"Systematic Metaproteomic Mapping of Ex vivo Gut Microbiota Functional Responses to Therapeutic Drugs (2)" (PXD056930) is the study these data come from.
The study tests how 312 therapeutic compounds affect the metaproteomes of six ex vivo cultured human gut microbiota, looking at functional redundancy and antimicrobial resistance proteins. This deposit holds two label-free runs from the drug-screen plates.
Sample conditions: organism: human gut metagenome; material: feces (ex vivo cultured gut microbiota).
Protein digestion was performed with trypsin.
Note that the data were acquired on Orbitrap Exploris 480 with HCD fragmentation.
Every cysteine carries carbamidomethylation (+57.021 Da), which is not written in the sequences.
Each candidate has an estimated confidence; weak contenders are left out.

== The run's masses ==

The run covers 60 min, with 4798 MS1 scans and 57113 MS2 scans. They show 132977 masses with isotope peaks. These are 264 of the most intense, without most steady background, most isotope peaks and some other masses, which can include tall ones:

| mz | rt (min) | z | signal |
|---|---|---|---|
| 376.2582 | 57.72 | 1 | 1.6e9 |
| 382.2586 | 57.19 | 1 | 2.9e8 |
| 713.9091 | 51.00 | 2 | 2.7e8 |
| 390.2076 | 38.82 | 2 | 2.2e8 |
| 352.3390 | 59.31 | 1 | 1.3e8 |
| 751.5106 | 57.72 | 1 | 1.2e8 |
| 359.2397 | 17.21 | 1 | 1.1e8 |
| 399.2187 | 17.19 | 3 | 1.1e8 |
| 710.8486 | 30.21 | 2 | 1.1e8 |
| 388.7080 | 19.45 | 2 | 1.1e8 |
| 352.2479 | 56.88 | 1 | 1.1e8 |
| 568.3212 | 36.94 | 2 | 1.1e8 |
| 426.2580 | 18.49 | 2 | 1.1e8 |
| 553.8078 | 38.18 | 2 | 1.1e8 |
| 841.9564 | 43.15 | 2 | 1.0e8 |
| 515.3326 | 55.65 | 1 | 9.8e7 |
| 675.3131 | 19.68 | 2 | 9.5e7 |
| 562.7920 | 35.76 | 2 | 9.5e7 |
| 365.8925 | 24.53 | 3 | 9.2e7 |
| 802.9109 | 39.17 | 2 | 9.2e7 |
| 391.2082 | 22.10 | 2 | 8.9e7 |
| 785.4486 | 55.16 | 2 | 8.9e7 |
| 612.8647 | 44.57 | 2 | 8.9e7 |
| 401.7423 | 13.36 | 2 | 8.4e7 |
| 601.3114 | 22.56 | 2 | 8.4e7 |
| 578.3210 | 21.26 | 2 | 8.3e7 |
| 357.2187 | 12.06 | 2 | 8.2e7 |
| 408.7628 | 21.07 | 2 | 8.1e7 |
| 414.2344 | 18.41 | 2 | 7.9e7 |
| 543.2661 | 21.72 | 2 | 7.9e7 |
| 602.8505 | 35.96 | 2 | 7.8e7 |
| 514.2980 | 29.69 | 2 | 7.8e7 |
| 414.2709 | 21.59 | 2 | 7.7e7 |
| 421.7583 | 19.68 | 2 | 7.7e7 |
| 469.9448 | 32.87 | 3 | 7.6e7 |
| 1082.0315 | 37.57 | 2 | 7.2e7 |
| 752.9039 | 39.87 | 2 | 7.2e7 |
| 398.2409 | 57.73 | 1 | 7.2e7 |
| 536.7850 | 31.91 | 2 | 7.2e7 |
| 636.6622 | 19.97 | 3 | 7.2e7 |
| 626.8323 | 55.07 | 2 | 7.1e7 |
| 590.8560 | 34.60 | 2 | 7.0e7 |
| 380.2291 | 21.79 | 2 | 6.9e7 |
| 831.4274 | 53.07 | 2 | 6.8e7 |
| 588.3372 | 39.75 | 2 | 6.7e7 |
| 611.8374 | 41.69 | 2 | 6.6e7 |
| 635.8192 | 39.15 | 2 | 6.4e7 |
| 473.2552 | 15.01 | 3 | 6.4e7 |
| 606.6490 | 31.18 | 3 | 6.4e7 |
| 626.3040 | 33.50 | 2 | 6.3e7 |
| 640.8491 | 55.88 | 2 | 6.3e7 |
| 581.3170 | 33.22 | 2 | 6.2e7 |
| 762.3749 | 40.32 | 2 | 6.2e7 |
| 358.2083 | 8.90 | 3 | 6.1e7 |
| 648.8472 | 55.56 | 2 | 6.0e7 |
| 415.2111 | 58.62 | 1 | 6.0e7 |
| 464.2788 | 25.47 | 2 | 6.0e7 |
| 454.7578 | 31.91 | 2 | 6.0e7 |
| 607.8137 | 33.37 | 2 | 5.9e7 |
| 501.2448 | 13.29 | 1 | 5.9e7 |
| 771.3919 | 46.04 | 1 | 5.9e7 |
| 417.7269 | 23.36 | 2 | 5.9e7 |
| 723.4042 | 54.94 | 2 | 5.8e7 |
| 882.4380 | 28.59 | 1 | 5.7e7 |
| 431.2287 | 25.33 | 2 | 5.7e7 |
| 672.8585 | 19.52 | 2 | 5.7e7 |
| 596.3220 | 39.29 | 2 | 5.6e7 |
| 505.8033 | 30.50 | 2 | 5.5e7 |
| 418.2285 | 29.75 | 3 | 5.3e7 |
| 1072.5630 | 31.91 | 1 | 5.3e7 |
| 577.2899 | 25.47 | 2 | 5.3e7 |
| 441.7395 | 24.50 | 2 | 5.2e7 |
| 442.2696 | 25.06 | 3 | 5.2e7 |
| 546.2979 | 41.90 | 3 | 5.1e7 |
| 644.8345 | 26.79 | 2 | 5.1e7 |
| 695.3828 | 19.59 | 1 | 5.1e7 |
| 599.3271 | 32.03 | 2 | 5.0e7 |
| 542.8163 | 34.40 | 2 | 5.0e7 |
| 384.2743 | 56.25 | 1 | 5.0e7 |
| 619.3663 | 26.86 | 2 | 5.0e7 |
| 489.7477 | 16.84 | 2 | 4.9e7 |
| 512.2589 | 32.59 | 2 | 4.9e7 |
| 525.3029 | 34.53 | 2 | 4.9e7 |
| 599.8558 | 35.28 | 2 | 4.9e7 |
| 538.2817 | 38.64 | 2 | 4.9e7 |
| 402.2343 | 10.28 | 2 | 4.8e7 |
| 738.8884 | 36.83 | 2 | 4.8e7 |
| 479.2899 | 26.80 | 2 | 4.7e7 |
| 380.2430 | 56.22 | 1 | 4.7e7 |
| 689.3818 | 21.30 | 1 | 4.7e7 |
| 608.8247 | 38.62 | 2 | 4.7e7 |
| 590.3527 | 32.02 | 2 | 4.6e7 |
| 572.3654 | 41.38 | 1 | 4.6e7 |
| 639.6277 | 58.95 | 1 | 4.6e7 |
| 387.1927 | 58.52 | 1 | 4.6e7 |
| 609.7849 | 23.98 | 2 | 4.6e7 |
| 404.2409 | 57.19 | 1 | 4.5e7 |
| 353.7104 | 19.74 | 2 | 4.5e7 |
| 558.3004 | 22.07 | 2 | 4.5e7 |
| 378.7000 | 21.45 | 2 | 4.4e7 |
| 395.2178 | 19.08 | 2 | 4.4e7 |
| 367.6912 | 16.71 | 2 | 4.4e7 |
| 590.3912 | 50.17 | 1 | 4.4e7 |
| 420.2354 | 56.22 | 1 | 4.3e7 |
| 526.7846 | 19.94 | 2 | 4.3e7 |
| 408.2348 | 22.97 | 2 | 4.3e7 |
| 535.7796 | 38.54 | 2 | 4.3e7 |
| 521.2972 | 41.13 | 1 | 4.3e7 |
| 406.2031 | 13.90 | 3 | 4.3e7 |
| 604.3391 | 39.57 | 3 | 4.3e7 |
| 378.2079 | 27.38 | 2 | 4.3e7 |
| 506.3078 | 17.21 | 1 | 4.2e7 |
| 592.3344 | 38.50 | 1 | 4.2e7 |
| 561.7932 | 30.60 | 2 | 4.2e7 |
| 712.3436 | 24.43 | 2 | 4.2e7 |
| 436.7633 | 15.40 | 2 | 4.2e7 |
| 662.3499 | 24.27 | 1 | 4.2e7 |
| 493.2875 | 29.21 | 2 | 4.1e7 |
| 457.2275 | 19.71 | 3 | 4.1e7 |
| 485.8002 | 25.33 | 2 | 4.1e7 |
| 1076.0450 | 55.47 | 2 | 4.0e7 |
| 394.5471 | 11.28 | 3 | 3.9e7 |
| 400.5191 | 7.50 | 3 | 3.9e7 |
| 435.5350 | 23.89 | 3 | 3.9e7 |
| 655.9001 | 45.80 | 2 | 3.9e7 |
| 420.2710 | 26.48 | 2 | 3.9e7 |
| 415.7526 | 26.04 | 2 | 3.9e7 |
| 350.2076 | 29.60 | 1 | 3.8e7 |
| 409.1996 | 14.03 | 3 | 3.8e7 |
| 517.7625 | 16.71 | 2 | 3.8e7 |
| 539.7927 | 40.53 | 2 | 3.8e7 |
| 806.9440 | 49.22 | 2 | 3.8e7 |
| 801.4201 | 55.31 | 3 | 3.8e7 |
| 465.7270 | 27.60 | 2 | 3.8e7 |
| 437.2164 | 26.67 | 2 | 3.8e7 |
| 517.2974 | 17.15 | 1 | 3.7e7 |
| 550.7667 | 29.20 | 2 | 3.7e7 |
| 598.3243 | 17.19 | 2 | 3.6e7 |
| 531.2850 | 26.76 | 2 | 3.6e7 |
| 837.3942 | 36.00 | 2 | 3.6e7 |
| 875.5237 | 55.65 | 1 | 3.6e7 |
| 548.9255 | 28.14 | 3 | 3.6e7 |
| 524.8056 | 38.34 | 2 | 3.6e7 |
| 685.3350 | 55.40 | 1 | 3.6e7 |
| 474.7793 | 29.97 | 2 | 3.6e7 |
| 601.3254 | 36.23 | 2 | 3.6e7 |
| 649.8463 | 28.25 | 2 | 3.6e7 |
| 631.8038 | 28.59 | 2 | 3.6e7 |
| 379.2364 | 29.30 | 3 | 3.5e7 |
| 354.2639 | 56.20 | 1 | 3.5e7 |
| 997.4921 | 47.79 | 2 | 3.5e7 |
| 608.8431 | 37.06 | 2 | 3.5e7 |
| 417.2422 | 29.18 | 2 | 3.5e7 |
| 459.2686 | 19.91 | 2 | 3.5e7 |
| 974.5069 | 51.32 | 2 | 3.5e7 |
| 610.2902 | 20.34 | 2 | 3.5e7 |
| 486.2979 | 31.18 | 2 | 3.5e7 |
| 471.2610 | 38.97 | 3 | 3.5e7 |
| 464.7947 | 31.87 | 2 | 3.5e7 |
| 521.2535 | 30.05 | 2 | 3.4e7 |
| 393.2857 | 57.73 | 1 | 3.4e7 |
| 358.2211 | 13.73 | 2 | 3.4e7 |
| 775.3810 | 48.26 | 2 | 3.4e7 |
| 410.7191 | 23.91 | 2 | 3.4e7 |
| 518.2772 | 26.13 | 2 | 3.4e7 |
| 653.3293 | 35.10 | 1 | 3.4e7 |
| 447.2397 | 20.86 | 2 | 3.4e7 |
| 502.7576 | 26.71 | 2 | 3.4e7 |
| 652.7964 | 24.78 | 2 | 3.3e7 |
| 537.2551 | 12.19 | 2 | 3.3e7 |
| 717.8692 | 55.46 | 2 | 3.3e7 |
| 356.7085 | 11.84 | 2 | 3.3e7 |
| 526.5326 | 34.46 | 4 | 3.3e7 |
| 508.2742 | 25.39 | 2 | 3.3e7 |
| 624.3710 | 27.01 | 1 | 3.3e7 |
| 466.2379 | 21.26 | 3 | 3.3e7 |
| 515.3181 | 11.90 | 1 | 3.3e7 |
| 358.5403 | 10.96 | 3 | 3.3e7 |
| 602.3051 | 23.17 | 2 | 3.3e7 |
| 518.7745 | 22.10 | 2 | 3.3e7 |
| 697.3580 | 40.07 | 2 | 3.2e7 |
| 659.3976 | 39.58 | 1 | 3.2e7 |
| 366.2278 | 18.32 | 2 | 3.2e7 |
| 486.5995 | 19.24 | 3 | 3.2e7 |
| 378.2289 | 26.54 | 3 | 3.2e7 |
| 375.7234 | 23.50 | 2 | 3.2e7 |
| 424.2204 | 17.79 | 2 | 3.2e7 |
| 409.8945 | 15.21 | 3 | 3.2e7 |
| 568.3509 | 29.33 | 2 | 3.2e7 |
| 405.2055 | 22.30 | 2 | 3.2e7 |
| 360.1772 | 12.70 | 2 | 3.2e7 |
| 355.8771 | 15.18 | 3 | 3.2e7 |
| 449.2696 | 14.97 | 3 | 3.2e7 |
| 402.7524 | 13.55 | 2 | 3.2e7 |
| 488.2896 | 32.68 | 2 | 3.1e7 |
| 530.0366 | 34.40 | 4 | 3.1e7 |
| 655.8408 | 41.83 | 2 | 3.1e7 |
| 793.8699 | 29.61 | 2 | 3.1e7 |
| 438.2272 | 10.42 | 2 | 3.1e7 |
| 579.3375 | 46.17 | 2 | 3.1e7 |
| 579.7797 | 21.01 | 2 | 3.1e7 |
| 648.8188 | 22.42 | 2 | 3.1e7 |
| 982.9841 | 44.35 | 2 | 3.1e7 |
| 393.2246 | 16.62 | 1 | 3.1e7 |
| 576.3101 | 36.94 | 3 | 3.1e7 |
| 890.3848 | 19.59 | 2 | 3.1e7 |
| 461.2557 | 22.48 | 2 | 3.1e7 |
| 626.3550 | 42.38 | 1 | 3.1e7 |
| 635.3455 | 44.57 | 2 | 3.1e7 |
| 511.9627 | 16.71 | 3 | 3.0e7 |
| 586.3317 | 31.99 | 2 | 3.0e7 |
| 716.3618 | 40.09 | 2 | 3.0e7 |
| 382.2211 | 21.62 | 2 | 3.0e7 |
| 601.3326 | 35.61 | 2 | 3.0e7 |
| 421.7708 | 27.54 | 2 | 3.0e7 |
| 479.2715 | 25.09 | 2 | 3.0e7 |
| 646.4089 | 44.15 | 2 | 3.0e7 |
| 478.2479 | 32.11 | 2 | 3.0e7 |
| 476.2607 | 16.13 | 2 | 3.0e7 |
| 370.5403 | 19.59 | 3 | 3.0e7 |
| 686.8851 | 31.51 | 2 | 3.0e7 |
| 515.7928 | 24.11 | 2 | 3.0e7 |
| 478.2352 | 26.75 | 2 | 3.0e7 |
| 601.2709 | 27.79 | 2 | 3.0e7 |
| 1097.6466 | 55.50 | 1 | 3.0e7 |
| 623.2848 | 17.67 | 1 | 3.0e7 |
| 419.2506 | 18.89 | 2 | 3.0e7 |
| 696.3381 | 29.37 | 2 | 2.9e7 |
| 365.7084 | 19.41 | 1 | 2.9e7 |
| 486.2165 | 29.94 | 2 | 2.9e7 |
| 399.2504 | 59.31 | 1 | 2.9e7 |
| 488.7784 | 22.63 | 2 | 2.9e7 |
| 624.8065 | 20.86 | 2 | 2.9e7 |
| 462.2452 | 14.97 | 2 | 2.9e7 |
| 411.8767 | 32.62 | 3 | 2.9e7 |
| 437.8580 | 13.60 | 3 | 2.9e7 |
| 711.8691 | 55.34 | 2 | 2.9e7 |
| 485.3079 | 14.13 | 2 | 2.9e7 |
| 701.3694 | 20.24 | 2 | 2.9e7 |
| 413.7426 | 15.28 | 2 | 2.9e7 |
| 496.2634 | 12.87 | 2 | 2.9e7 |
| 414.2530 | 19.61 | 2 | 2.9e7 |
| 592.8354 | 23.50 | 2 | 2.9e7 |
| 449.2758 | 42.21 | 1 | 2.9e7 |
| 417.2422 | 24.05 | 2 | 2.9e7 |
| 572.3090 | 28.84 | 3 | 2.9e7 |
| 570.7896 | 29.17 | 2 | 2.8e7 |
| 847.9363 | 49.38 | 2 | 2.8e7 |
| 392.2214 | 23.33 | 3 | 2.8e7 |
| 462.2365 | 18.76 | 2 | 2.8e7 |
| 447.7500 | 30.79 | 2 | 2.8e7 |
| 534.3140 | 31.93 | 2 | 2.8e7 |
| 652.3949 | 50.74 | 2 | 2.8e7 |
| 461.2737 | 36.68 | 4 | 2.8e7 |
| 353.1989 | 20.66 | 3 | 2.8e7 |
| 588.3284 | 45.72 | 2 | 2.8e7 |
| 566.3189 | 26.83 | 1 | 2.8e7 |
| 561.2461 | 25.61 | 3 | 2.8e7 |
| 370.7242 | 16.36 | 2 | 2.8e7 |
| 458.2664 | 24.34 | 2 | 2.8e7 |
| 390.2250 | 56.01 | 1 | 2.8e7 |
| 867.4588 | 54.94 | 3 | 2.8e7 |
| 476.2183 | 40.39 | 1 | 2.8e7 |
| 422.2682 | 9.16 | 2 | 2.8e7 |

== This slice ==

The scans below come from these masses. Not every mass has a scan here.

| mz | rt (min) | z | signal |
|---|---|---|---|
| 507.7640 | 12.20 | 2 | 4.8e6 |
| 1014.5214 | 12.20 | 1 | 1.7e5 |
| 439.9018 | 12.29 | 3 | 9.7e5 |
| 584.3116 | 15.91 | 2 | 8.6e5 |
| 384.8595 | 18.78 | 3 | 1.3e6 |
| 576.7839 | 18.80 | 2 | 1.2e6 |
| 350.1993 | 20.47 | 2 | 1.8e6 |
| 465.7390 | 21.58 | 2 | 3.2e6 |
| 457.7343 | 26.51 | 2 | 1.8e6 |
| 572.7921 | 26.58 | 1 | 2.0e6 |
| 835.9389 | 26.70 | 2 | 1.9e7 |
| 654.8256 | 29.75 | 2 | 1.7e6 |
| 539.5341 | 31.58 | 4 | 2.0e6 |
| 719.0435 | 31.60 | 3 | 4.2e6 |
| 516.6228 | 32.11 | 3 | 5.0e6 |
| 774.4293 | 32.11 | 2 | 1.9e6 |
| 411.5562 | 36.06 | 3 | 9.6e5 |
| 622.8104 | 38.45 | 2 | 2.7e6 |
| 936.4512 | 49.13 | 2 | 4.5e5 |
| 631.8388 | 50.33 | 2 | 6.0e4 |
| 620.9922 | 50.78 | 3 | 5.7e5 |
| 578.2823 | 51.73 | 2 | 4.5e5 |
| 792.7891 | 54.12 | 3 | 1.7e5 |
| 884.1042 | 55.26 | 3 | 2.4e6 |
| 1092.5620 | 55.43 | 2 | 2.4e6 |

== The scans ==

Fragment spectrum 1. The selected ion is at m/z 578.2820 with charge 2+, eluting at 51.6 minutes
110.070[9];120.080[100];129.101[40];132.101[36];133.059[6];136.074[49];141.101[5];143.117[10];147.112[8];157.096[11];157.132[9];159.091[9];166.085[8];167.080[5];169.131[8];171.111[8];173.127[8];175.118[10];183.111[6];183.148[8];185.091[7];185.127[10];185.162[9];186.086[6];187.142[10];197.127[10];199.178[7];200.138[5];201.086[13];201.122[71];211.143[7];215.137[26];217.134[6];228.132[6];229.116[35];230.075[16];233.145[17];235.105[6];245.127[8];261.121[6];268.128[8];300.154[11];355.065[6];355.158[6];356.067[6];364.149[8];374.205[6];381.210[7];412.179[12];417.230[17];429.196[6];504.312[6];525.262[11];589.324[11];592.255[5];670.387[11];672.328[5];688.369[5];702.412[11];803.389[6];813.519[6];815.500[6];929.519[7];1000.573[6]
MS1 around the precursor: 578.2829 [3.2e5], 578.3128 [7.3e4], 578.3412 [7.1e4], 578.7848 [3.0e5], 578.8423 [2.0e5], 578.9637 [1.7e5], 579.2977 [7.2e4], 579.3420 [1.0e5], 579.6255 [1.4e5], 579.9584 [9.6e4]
Peak assignments: 132.101 y1, 233.145 y2, 417.230 y4, 229.116 b2, 300.154 b3, 429.196 b4, 592.255 b5, 215.137 y2-18, 201.122 a2, 157.096 int(PS-28), 157.132 int(LA-28), 167.080 int(PS-18), 185.091 int(PS), 185.127 int(LA), 201.086 int(AE), 245.127 int(FP), 364.149 int(AEY), 120.080 imm. F, 136.074 imm. Y
Rank 1: DLAEYFPSTI, secure

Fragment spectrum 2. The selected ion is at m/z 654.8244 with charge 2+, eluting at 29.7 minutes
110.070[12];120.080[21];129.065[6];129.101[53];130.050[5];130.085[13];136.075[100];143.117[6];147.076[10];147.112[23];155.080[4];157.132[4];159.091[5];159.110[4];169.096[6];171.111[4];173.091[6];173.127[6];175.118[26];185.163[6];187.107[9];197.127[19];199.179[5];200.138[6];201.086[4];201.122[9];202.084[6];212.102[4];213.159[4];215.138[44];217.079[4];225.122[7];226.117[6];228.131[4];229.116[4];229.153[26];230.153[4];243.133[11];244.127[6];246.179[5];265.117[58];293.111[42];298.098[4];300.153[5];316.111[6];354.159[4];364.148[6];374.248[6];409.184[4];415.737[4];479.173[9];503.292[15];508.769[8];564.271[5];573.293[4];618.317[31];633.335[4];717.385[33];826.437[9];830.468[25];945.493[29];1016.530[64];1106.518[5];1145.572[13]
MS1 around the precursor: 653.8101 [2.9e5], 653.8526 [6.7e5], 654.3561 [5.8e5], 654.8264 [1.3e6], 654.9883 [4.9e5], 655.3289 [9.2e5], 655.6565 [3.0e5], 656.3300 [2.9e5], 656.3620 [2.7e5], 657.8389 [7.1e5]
Peak assignments: 175.118 y1, 374.248 y3, 503.292 y4, 618.317 y5, 717.385 y6, 830.468 y7, 415.737 y7^2, 945.493 y8, 1016.530 y9, 508.769 y9^2, 1145.572 y10, 573.293 y10^2, 293.111 b2, 364.148 b3, 479.173 b4, 265.117 a2, 173.091 int(EA-28), 185.163 int(LV-28), 200.138 int(AK), 201.086 int(EA), 201.122 int(DL-28), 213.159 int(LV), 229.116 int(DL), 300.153 int(ADL), 316.111 int(EAD), 136.075 imm. Y
Rank 1: YEADLVDEAKR, secure

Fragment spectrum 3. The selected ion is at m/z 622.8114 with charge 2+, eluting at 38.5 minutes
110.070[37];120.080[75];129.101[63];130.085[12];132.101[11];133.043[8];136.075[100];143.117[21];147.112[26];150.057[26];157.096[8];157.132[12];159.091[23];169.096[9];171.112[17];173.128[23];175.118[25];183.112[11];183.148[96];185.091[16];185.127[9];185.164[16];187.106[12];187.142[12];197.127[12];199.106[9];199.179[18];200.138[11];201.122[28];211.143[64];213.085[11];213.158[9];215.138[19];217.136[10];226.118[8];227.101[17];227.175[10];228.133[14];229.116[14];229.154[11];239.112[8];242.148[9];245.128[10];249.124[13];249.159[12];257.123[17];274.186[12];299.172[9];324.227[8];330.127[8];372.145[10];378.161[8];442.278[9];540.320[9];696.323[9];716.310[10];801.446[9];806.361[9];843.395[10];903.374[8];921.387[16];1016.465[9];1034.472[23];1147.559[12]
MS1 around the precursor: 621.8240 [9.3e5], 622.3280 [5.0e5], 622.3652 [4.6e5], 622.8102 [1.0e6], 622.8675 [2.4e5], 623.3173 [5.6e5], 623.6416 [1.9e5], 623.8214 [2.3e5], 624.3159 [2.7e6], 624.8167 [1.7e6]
Peak assignments: 257.123 y2, 372.145 y3, 806.361 y7, 921.387 y8, 1034.472 y9, 1147.559 y10, 211.143 b2, 324.227 b3, 239.112 y2-18, 903.374 y8-18, 1016.465 y9-18, 183.148 a2, 110.070 imm. H, 120.080 imm. F
Rank 1: PLLDSFTVDHT, secure

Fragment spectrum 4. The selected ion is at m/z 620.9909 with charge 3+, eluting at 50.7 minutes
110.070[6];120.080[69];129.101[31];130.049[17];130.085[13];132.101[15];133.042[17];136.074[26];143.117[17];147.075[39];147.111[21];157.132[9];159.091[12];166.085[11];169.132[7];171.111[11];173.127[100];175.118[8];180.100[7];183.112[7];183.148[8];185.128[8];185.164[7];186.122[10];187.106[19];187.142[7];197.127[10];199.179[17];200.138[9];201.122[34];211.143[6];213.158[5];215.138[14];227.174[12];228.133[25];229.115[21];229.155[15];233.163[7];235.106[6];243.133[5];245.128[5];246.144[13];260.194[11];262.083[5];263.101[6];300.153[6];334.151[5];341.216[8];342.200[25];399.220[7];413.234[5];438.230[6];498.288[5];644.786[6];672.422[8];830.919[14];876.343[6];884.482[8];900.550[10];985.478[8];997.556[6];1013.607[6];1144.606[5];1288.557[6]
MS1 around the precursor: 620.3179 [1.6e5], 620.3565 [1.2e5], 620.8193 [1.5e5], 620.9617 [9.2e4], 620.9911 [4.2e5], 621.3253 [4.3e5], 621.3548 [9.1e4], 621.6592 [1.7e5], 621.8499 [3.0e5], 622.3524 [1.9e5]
Peak assignments: 147.111 y1, 260.194 y2, 187.142 y3^2, 672.422 y6, 1013.607 y9, 830.919 y14^2, 201.122 b2, 129.101 y1-18, 130.085 y1-17, 183.112 b2-18, 173.127 a2, 300.153 int(DLA), 342.200 int(LDL), 413.234 int(LDLA), 133.042 imm. C(cam)
Rank 1: SICEDDKLDLALDLIK, probable

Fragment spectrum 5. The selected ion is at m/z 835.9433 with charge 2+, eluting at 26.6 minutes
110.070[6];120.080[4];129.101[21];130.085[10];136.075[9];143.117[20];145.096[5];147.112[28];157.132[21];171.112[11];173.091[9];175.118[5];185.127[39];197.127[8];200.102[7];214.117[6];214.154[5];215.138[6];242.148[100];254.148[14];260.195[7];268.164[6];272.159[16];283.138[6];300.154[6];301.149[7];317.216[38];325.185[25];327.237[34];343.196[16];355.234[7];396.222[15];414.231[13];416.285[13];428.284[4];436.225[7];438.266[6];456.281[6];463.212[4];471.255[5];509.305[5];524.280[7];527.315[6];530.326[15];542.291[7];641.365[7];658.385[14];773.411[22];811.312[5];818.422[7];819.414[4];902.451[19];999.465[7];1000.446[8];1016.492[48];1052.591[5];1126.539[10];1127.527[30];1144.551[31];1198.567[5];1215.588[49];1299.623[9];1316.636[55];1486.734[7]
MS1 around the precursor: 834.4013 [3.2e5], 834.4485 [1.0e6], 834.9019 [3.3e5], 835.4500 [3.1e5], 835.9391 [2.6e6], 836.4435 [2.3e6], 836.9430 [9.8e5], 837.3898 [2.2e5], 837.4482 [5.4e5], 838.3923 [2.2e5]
Peak assignments: no ion series assigned
Rank 1: not identified

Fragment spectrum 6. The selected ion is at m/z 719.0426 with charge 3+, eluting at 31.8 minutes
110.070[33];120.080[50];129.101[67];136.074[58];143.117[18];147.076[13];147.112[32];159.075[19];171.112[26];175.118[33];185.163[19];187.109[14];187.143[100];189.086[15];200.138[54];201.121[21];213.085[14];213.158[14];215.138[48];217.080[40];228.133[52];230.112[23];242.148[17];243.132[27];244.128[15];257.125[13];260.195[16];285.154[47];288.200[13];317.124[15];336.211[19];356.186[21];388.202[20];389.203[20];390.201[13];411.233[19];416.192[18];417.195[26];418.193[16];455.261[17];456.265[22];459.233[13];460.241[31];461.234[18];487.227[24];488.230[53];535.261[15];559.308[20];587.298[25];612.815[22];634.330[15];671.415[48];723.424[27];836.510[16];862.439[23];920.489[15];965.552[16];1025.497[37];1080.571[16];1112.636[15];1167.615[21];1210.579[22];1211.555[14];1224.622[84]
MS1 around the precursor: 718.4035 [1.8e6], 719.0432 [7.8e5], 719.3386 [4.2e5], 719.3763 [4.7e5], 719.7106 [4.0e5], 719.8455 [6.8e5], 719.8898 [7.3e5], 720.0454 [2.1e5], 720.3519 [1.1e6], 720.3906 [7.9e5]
Peak assignments: 175.118 y1, 671.415 y6, 336.211 y6^2, 1112.636 y11, 920.489 y17^2, 217.080 b2, 189.086 a2, 110.070 imm. H, 136.074 imm. Y
Rank 1: TDVYENLHAAGVVDPAKVTR, probable

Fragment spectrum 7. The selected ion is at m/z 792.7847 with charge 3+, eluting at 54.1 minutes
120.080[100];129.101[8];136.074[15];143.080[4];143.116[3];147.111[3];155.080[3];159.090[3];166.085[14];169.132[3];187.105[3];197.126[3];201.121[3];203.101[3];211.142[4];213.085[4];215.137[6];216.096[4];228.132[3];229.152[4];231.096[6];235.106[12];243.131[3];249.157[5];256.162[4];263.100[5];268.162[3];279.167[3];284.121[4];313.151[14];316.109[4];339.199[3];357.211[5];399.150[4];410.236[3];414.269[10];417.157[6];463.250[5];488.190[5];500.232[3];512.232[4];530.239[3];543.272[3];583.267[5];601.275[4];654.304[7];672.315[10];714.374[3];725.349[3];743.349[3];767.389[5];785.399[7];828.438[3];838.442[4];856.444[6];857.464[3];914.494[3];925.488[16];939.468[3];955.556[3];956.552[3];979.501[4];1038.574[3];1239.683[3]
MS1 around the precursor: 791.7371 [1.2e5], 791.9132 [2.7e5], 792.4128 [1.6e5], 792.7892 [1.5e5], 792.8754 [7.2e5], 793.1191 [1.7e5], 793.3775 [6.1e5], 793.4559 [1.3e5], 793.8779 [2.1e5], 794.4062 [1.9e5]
Peak assignments: 147.111 y1, 414.269 y4, 357.211 y7^2, 828.438 y8, 925.488 y9, 463.250 y9^2, 1038.574 y10, 1239.683 b13, 129.101 y1-18, 410.236 b4-18
Rank 1: EKGLTDVLVIGGGVIPDADIPGLK, probable

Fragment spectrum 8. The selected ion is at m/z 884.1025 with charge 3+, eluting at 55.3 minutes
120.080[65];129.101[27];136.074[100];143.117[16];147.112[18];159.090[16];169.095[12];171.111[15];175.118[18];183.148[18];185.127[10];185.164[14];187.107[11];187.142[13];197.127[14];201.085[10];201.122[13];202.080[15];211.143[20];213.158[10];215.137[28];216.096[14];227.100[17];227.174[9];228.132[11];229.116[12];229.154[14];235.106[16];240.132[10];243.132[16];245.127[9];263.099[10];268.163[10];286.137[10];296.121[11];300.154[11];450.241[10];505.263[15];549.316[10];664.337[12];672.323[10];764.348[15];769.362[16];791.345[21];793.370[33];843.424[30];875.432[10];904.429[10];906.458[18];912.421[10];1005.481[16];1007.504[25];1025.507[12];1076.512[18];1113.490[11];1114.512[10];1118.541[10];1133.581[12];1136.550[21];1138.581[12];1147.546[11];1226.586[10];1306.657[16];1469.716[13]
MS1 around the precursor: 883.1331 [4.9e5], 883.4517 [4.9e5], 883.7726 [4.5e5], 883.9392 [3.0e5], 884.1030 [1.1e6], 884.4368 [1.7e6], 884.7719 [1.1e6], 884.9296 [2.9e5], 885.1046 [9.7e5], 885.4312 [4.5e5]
Peak assignments: 175.118 y1, 450.241 y3, 549.316 y4, 664.337 y5, 793.370 y6, 906.458 y7, 1007.504 y8, 1136.550 y9, 1306.657 y11, 1469.716 y12, 215.137 b2, 769.362 b8, 1118.541 y9-18, 197.127 b2-18, 187.142 a2, 240.132 int(APA), 300.154 int(GLE), 120.080 imm. F, 136.074 imm. Y
Rank 1: LTDEAPAAPESVYGLETIEDVFQR, secure

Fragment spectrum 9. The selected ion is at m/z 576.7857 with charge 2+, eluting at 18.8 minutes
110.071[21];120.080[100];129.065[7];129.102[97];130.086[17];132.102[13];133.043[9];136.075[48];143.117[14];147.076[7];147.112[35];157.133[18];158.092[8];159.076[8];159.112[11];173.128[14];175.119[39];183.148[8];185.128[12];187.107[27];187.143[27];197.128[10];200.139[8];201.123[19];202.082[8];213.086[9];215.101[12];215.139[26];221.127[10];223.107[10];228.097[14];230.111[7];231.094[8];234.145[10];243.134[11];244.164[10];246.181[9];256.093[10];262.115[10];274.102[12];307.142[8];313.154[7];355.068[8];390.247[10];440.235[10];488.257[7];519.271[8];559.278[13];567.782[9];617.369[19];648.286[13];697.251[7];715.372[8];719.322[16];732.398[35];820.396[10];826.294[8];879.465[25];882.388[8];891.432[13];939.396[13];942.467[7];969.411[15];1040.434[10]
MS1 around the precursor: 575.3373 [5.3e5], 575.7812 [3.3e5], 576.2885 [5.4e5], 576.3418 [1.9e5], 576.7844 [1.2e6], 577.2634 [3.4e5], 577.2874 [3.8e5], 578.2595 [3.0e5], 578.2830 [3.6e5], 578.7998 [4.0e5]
Peak assignments: 175.119 y1, 390.247 y3, 617.369 y5, 732.398 y6, 879.465 y7, 440.235 y7^2, 519.271 y9^2, 274.102 b3, 158.092 y1-17, 715.372 y6-17, 256.093 b3-18, 567.782 prec-18^2, 120.080 imm. F
Rank 1: DGTFDNLSKR, secure

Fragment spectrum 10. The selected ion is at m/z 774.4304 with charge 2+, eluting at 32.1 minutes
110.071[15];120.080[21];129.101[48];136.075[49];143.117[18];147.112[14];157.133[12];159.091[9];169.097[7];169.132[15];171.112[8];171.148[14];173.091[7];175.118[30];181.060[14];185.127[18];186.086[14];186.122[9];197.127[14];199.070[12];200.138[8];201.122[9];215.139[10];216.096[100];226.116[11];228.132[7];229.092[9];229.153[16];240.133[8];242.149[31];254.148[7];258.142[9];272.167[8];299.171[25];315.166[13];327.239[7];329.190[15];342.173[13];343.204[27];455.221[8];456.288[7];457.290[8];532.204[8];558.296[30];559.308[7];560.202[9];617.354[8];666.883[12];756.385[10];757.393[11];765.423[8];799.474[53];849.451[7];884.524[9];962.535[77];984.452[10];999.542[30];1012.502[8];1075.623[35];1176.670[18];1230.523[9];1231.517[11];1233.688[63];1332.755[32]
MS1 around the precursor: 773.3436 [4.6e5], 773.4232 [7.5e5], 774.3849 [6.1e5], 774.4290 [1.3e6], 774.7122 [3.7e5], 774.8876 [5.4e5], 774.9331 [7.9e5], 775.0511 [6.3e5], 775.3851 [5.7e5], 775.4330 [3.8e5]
Peak assignments: 175.118 y1, 272.167 y2, 329.190 y3, 457.290 y4, 799.474 y8, 962.535 y9, 1075.623 y10, 1176.670 y11, 1233.688 y12, 617.354 y12^2, 1332.755 y13, 666.883 y13^2, 216.096 b2, 315.166 b3, 199.070 b2-17, 455.221 b5-18, 765.423 prec-18^2, 157.133 int(LA-28), 185.127 int(LA), 186.122 int(KG), 197.127 int(TL-18), 200.138 int(AK), 215.139 int(TL), 228.132 int(QV), 240.133 int(VGT-18), 258.142 int(VGT), 136.075 imm. Y
Rank 1: SQVGTLYGTLAKGPR, secure

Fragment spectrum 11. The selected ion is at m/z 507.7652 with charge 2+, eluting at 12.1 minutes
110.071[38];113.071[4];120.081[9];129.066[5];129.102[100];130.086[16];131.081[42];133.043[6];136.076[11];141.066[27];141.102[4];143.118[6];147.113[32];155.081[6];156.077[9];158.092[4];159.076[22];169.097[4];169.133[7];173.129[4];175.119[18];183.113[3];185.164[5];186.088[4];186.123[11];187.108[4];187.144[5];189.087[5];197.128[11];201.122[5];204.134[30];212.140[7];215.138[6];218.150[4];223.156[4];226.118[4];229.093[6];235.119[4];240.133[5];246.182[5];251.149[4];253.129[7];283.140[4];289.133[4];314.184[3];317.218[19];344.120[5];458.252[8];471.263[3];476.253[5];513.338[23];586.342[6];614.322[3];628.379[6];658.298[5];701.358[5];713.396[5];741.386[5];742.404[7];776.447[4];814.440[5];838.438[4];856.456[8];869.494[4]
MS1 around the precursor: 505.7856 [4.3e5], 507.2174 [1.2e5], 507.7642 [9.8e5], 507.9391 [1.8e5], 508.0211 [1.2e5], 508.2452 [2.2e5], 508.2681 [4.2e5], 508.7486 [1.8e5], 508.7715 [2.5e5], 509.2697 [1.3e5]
Peak assignments: 147.113 y1, 204.134 y2, 317.218 y3, 513.338 y5, 742.404 y7, 856.456 y8, 159.076 b2, 129.102 y1-18, 130.086 y1-17, 186.123 y2-18, 187.108 y2-17, 838.438 y8-18, 141.066 b2-18, 131.081 a2, 344.120 int(NND)
Rank 1: SANNDPVIGK, secure

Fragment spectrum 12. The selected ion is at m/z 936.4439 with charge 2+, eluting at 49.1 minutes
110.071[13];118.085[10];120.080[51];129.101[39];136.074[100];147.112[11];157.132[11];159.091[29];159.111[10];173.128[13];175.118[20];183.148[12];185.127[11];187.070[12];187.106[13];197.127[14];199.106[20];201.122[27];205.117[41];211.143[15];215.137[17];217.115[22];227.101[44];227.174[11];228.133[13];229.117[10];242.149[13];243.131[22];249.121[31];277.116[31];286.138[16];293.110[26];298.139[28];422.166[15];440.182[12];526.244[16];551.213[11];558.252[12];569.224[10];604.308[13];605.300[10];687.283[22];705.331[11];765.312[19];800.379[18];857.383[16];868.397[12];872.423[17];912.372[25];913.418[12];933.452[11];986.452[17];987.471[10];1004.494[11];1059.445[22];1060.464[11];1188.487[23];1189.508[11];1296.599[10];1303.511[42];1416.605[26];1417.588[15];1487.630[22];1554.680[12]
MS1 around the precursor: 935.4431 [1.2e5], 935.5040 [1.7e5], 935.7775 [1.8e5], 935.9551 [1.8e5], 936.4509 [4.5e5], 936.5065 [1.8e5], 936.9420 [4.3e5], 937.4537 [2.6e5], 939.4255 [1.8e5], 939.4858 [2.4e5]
Peak assignments: 118.085 y1, 205.117 y2, 1004.494 y9, 277.116 b2, 440.182 b3, 569.224 b4, 868.397 b6, 1296.599 b10, 1554.680 b12, 187.106 y2-18, 987.471 y9-17, 422.166 b3-18, 551.213 b4-18, 249.121 a2, 120.080 imm. F, 136.074 imm. Y, 159.091 imm. W
Rank 1: EFYEWLKDGQEEISV, secure

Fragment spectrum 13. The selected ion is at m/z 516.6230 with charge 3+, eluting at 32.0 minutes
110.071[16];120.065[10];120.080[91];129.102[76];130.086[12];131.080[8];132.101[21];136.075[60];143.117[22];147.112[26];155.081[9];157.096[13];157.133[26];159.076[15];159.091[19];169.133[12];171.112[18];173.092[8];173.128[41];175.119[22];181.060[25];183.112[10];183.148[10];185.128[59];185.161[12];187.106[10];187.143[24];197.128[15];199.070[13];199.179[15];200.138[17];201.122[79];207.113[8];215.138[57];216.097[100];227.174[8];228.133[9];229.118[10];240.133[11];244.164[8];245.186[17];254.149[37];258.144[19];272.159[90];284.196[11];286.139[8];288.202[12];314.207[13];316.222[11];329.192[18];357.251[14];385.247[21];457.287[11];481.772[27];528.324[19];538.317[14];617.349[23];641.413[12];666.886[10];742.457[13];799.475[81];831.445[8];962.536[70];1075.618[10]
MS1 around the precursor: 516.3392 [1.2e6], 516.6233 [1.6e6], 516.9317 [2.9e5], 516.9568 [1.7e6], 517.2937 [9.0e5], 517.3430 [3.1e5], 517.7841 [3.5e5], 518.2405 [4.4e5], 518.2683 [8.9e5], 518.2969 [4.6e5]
Same neutral mass as scan 10, in a different charge state and at about the same time. The peaks in common include that scan's y1, y3, y4, y8, y9, y10, y12^2 and y13^2.
Peak assignments: 175.119 y1, 329.192 y3, 457.287 y4, 528.324 y5, 641.413 y6, 742.457 y7, 799.475 y8, 962.536 y9, 481.772 y9^2, 1075.618 y10, 538.317 y10^2, 617.349 y12^2, 666.886 y13^2, 216.097 b2, 199.070 b2-17, 240.133 int(VGT-18), 254.149 int(GTL-18), 258.144 int(VGT), 272.159 int(GTL), 136.075 imm. Y
Rank 1: SQVGTLYGTLAKGPR, secure

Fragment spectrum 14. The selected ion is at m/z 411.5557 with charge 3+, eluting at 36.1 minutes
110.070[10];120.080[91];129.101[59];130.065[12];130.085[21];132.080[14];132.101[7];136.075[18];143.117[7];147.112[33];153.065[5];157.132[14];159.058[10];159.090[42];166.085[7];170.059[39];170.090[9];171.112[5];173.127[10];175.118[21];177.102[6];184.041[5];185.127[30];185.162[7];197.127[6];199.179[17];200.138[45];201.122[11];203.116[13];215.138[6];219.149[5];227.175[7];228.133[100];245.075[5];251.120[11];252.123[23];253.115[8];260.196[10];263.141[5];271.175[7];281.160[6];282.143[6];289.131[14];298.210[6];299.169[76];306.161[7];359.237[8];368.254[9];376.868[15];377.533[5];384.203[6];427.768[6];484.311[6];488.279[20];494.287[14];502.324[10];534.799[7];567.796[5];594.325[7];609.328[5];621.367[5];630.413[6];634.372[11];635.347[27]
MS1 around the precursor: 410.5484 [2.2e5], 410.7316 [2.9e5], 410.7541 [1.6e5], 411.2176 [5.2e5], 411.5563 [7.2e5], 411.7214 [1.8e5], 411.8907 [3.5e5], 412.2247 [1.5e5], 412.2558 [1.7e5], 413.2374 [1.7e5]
Peak assignments: 147.112 y1, 260.196 y2, 502.324 y4, 630.413 y5, 494.287 y8^2, 129.101 y1-18, 130.085 y1-17, 484.311 y4-18, 427.768 y7-18^2
Rank 1: NMDEIKELIK, probable

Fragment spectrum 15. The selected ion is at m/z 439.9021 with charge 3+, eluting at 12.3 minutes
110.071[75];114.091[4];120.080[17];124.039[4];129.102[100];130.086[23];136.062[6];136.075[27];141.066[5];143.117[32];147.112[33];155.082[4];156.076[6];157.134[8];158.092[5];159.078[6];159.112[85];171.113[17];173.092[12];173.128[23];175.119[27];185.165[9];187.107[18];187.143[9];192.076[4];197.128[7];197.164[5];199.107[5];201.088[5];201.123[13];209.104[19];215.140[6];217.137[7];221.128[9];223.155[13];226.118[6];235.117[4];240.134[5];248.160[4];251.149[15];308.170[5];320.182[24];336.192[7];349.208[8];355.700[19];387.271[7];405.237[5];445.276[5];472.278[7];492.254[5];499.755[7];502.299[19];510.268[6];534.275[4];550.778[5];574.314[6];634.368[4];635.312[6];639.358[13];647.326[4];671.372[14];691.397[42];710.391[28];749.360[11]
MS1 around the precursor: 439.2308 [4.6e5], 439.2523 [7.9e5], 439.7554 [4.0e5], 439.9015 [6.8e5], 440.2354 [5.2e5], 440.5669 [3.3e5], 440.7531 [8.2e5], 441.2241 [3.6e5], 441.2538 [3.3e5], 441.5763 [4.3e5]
Peak assignments: 147.112 y1, 445.276 y5, 574.314 y6, 671.372 y7, 336.192 y7^2, 534.275 y11^2, 251.149 b2, 510.268 b5, 647.326 b6, 550.778 b11^2, 129.102 y1-18, 130.086 y1-17, 201.123 y2-17, 492.254 b5-18, 223.155 a2, 110.071 imm. H
Rank 1: HLTASHPEGLGAK, secure

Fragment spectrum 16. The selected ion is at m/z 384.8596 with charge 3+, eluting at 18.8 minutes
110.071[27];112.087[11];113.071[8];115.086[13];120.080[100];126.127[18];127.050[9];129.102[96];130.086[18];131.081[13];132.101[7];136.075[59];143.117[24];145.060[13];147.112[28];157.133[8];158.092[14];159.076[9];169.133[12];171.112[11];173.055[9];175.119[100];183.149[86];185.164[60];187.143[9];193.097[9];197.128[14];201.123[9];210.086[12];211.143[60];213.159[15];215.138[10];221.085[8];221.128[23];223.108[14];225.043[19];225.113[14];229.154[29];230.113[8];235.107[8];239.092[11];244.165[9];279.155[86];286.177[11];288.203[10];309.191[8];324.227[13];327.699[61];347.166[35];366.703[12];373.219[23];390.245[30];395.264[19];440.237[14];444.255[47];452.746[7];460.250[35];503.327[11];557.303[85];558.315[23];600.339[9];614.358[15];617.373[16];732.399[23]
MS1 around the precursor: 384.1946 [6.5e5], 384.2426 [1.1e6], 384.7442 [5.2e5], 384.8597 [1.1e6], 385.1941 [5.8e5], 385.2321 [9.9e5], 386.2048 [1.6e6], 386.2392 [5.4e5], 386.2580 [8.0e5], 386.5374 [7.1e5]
The same neutral mass as scan 9, at another charge and at about the same time. Shared peaks include scan 9's y1, y3, y5, y6 and y7^2.
Peak assignments: 175.119 y1, 390.245 y3, 503.327 y4, 617.373 y5, 309.191 y5^2, 732.399 y6, 366.703 y6^2, 440.237 y7^2, 173.055 b2, 158.092 y1-17, 373.219 y3-17, 600.339 y5-17, 145.060 a2, 112.087 imm. R-17, 120.080 imm. F
Rank 1: DGTFDNLSKR, secure

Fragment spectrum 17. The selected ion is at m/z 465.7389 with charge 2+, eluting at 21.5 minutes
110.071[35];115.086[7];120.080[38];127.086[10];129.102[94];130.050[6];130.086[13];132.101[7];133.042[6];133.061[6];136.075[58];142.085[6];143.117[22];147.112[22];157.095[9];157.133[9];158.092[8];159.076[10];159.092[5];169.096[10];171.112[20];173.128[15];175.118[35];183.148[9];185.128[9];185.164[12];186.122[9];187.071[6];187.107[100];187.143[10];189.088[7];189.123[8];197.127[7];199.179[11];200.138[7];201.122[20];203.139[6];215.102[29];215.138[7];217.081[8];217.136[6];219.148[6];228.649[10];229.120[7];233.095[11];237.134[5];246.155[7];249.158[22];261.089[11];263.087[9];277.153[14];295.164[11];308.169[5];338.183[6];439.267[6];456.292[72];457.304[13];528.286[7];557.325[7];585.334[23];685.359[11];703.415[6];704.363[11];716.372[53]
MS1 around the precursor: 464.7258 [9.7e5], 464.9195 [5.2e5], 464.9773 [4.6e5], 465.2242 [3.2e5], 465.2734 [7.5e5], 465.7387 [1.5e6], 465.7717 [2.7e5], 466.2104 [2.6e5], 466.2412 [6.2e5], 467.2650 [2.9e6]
Peak assignments: 175.118 y1, 246.155 y2, 456.292 y4, 228.649 y4^2, 585.334 y5, 716.372 y6, 215.102 b2, 158.092 y1-17, 439.267 y4-17, 187.107 a2
Rank 1: DVMEPIAR, secure

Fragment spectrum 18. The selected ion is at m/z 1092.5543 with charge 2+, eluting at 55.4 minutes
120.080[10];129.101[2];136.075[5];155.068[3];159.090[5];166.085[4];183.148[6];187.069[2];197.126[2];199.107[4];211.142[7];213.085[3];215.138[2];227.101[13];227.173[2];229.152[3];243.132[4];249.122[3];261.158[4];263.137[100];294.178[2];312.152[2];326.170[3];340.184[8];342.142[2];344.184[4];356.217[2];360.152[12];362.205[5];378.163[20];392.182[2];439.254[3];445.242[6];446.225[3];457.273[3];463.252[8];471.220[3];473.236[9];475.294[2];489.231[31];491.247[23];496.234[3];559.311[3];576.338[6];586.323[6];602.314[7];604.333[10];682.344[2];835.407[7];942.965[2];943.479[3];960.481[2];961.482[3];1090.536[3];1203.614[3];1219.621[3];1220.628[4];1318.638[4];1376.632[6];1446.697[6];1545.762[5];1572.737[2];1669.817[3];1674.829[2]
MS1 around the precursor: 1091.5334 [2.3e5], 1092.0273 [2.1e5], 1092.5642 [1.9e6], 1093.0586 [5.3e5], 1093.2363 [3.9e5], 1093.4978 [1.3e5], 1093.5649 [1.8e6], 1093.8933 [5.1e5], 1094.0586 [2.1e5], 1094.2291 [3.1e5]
Peak assignments: 604.333 y6, 961.482 y9, 1090.536 y10, 1203.614 y11, 602.314 y11^2, 1318.638 y12, 1446.697 y13, 1545.762 y14, 1674.829 y15, 942.965 y17^2, 187.069 b2, 586.323 y6-18, 943.479 y9-18
Rank 1: GELPLEVQDLEDEIAGLSTR, probable

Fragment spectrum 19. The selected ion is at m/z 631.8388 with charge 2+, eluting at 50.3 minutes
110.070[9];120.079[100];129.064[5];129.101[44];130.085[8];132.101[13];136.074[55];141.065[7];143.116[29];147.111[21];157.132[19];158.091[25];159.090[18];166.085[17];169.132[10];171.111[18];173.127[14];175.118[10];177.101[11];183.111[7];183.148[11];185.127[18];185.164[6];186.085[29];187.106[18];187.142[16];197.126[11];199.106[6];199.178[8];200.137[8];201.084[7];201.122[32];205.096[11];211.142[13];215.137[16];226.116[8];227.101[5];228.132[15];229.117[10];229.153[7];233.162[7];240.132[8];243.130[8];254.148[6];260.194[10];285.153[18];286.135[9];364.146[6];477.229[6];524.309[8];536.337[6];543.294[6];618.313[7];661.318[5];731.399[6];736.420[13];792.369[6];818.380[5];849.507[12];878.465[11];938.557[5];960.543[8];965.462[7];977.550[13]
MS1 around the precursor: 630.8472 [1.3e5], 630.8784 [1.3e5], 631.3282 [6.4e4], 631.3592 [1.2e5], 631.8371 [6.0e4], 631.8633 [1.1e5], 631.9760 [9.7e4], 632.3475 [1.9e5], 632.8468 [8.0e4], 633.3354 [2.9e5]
Peak assignments: 175.118 y1, 618.313 y5, 731.399 y6, 878.465 y7, 171.111 b2, 286.135 b3, 158.091 y1-17, 143.116 a2, 477.229 int(FLES), 120.079 imm. F
Rank 1: GIDVFLESLNR, secure

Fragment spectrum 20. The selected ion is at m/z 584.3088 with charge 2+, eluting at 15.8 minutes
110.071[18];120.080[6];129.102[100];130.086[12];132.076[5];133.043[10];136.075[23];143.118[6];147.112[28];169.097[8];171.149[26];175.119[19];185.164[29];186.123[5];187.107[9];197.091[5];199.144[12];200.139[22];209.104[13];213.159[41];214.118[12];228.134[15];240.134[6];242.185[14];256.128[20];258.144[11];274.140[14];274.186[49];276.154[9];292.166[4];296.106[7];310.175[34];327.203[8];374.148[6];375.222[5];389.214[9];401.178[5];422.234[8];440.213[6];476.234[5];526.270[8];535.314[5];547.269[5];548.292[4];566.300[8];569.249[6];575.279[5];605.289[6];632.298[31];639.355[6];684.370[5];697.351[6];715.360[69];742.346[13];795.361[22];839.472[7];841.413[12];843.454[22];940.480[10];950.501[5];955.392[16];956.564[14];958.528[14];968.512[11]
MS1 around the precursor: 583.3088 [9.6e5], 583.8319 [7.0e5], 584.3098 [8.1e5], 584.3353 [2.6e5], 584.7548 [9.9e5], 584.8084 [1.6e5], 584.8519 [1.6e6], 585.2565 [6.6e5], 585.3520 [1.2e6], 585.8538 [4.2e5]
Peak assignments: 175.119 y1, 274.186 y2, 389.214 y3, 605.289 y5, 742.346 y6, 841.413 y7, 940.480 y8, 228.134 b2, 327.203 b3, 310.175 b3-17, 200.139 a2, 110.071 imm. H
Rank 1: NIVVHSEDVR, probable

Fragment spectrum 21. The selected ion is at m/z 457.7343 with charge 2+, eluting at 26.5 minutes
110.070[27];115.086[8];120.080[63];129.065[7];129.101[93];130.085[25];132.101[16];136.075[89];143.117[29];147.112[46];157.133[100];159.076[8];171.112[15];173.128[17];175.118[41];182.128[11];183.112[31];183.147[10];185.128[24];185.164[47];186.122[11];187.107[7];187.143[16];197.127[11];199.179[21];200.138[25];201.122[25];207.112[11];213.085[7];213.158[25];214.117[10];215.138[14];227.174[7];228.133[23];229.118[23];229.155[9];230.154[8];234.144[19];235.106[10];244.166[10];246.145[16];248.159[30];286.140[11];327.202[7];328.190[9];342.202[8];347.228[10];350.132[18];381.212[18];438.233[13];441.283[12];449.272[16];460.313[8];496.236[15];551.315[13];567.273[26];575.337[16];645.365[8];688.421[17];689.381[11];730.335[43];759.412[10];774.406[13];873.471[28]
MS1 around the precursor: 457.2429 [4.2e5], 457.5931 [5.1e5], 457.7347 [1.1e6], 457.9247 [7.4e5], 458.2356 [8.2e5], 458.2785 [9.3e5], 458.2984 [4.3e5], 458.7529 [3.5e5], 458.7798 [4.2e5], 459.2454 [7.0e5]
Peak assignments: 147.112 y1, 234.144 y2, 381.212 y3, 496.236 y4, 567.273 y5, 730.335 y6, 185.128 b2, 129.101 y1-18, 130.085 y1-17, 157.133 a2, 350.132 int(YAD), 120.080 imm. F, 136.075 imm. Y
Rank 1: ALYADFSK, secure

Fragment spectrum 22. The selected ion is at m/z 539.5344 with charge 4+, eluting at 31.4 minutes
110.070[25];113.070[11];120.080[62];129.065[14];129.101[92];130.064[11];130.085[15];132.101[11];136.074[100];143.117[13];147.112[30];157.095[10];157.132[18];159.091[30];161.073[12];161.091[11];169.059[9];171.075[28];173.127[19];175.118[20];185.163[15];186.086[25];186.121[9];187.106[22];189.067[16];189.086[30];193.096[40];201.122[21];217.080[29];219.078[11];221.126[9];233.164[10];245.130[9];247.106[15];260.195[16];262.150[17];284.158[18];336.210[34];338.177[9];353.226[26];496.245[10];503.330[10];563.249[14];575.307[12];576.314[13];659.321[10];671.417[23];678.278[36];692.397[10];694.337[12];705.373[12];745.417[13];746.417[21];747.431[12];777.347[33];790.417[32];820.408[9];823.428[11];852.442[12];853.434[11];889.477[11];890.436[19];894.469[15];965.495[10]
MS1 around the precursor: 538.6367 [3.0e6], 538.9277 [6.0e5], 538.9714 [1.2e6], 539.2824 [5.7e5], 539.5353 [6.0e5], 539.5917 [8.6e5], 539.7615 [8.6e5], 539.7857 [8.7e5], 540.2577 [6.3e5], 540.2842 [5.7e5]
The same neutral mass as scan 6, in a different charge state and at about the same time. The peaks in common include that scan's b2, y1, y6 and y6^2.
Peak assignments: 175.118 y1, 503.330 y4, 671.417 y6, 336.210 y6^2, 217.080 b2, 189.086 a2, 110.070 imm. H, 136.074 imm. Y
Rank 1: TDVYENLHAAGVVDPAKVTR, uncertain

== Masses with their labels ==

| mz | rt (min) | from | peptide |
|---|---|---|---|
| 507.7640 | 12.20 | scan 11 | SANNDPVIGK |
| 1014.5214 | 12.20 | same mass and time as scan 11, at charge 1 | SANNDPVIGK |
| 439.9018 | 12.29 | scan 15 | HLTASHPEGLGAK |
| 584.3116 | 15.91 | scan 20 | NIVVHSEDVR |
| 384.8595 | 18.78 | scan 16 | DGTFDNLSKR |
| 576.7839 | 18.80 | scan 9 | DGTFDNLSKR |
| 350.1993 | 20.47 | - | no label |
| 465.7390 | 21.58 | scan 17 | DVMEPIAR |
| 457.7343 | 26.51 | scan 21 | ALYADFSK |
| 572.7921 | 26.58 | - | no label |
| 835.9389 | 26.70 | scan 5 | no label |
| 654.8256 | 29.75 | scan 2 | YEADLVDEAKR |
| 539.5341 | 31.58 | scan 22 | TDVYENLHAAGVVDPAKVTR (uncertain) |
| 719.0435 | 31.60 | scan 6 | TDVYENLHAAGVVDPAKVTR |
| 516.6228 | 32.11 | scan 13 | SQVGTLYGTLAKGPR |
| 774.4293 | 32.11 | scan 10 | SQVGTLYGTLAKGPR |
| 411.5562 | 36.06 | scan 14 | NMDEIKELIK |
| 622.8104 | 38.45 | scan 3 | PLLDSFTVDHT |
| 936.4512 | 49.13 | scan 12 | EFYEWLKDGQEEISV |
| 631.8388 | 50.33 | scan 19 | GIDVFLESLNR |
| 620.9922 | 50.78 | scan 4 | SICEDDKLDLALDLIK |
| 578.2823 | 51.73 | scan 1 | DLAEYFPSTI |
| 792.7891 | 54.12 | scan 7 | EKGLTDVLVIGGGVIPDADIPGLK |
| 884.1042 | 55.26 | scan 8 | LTDEAPAAPESVYGLETIEDVFQR |
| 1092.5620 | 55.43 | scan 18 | GELPLEVQDLEDEIAGLSTR |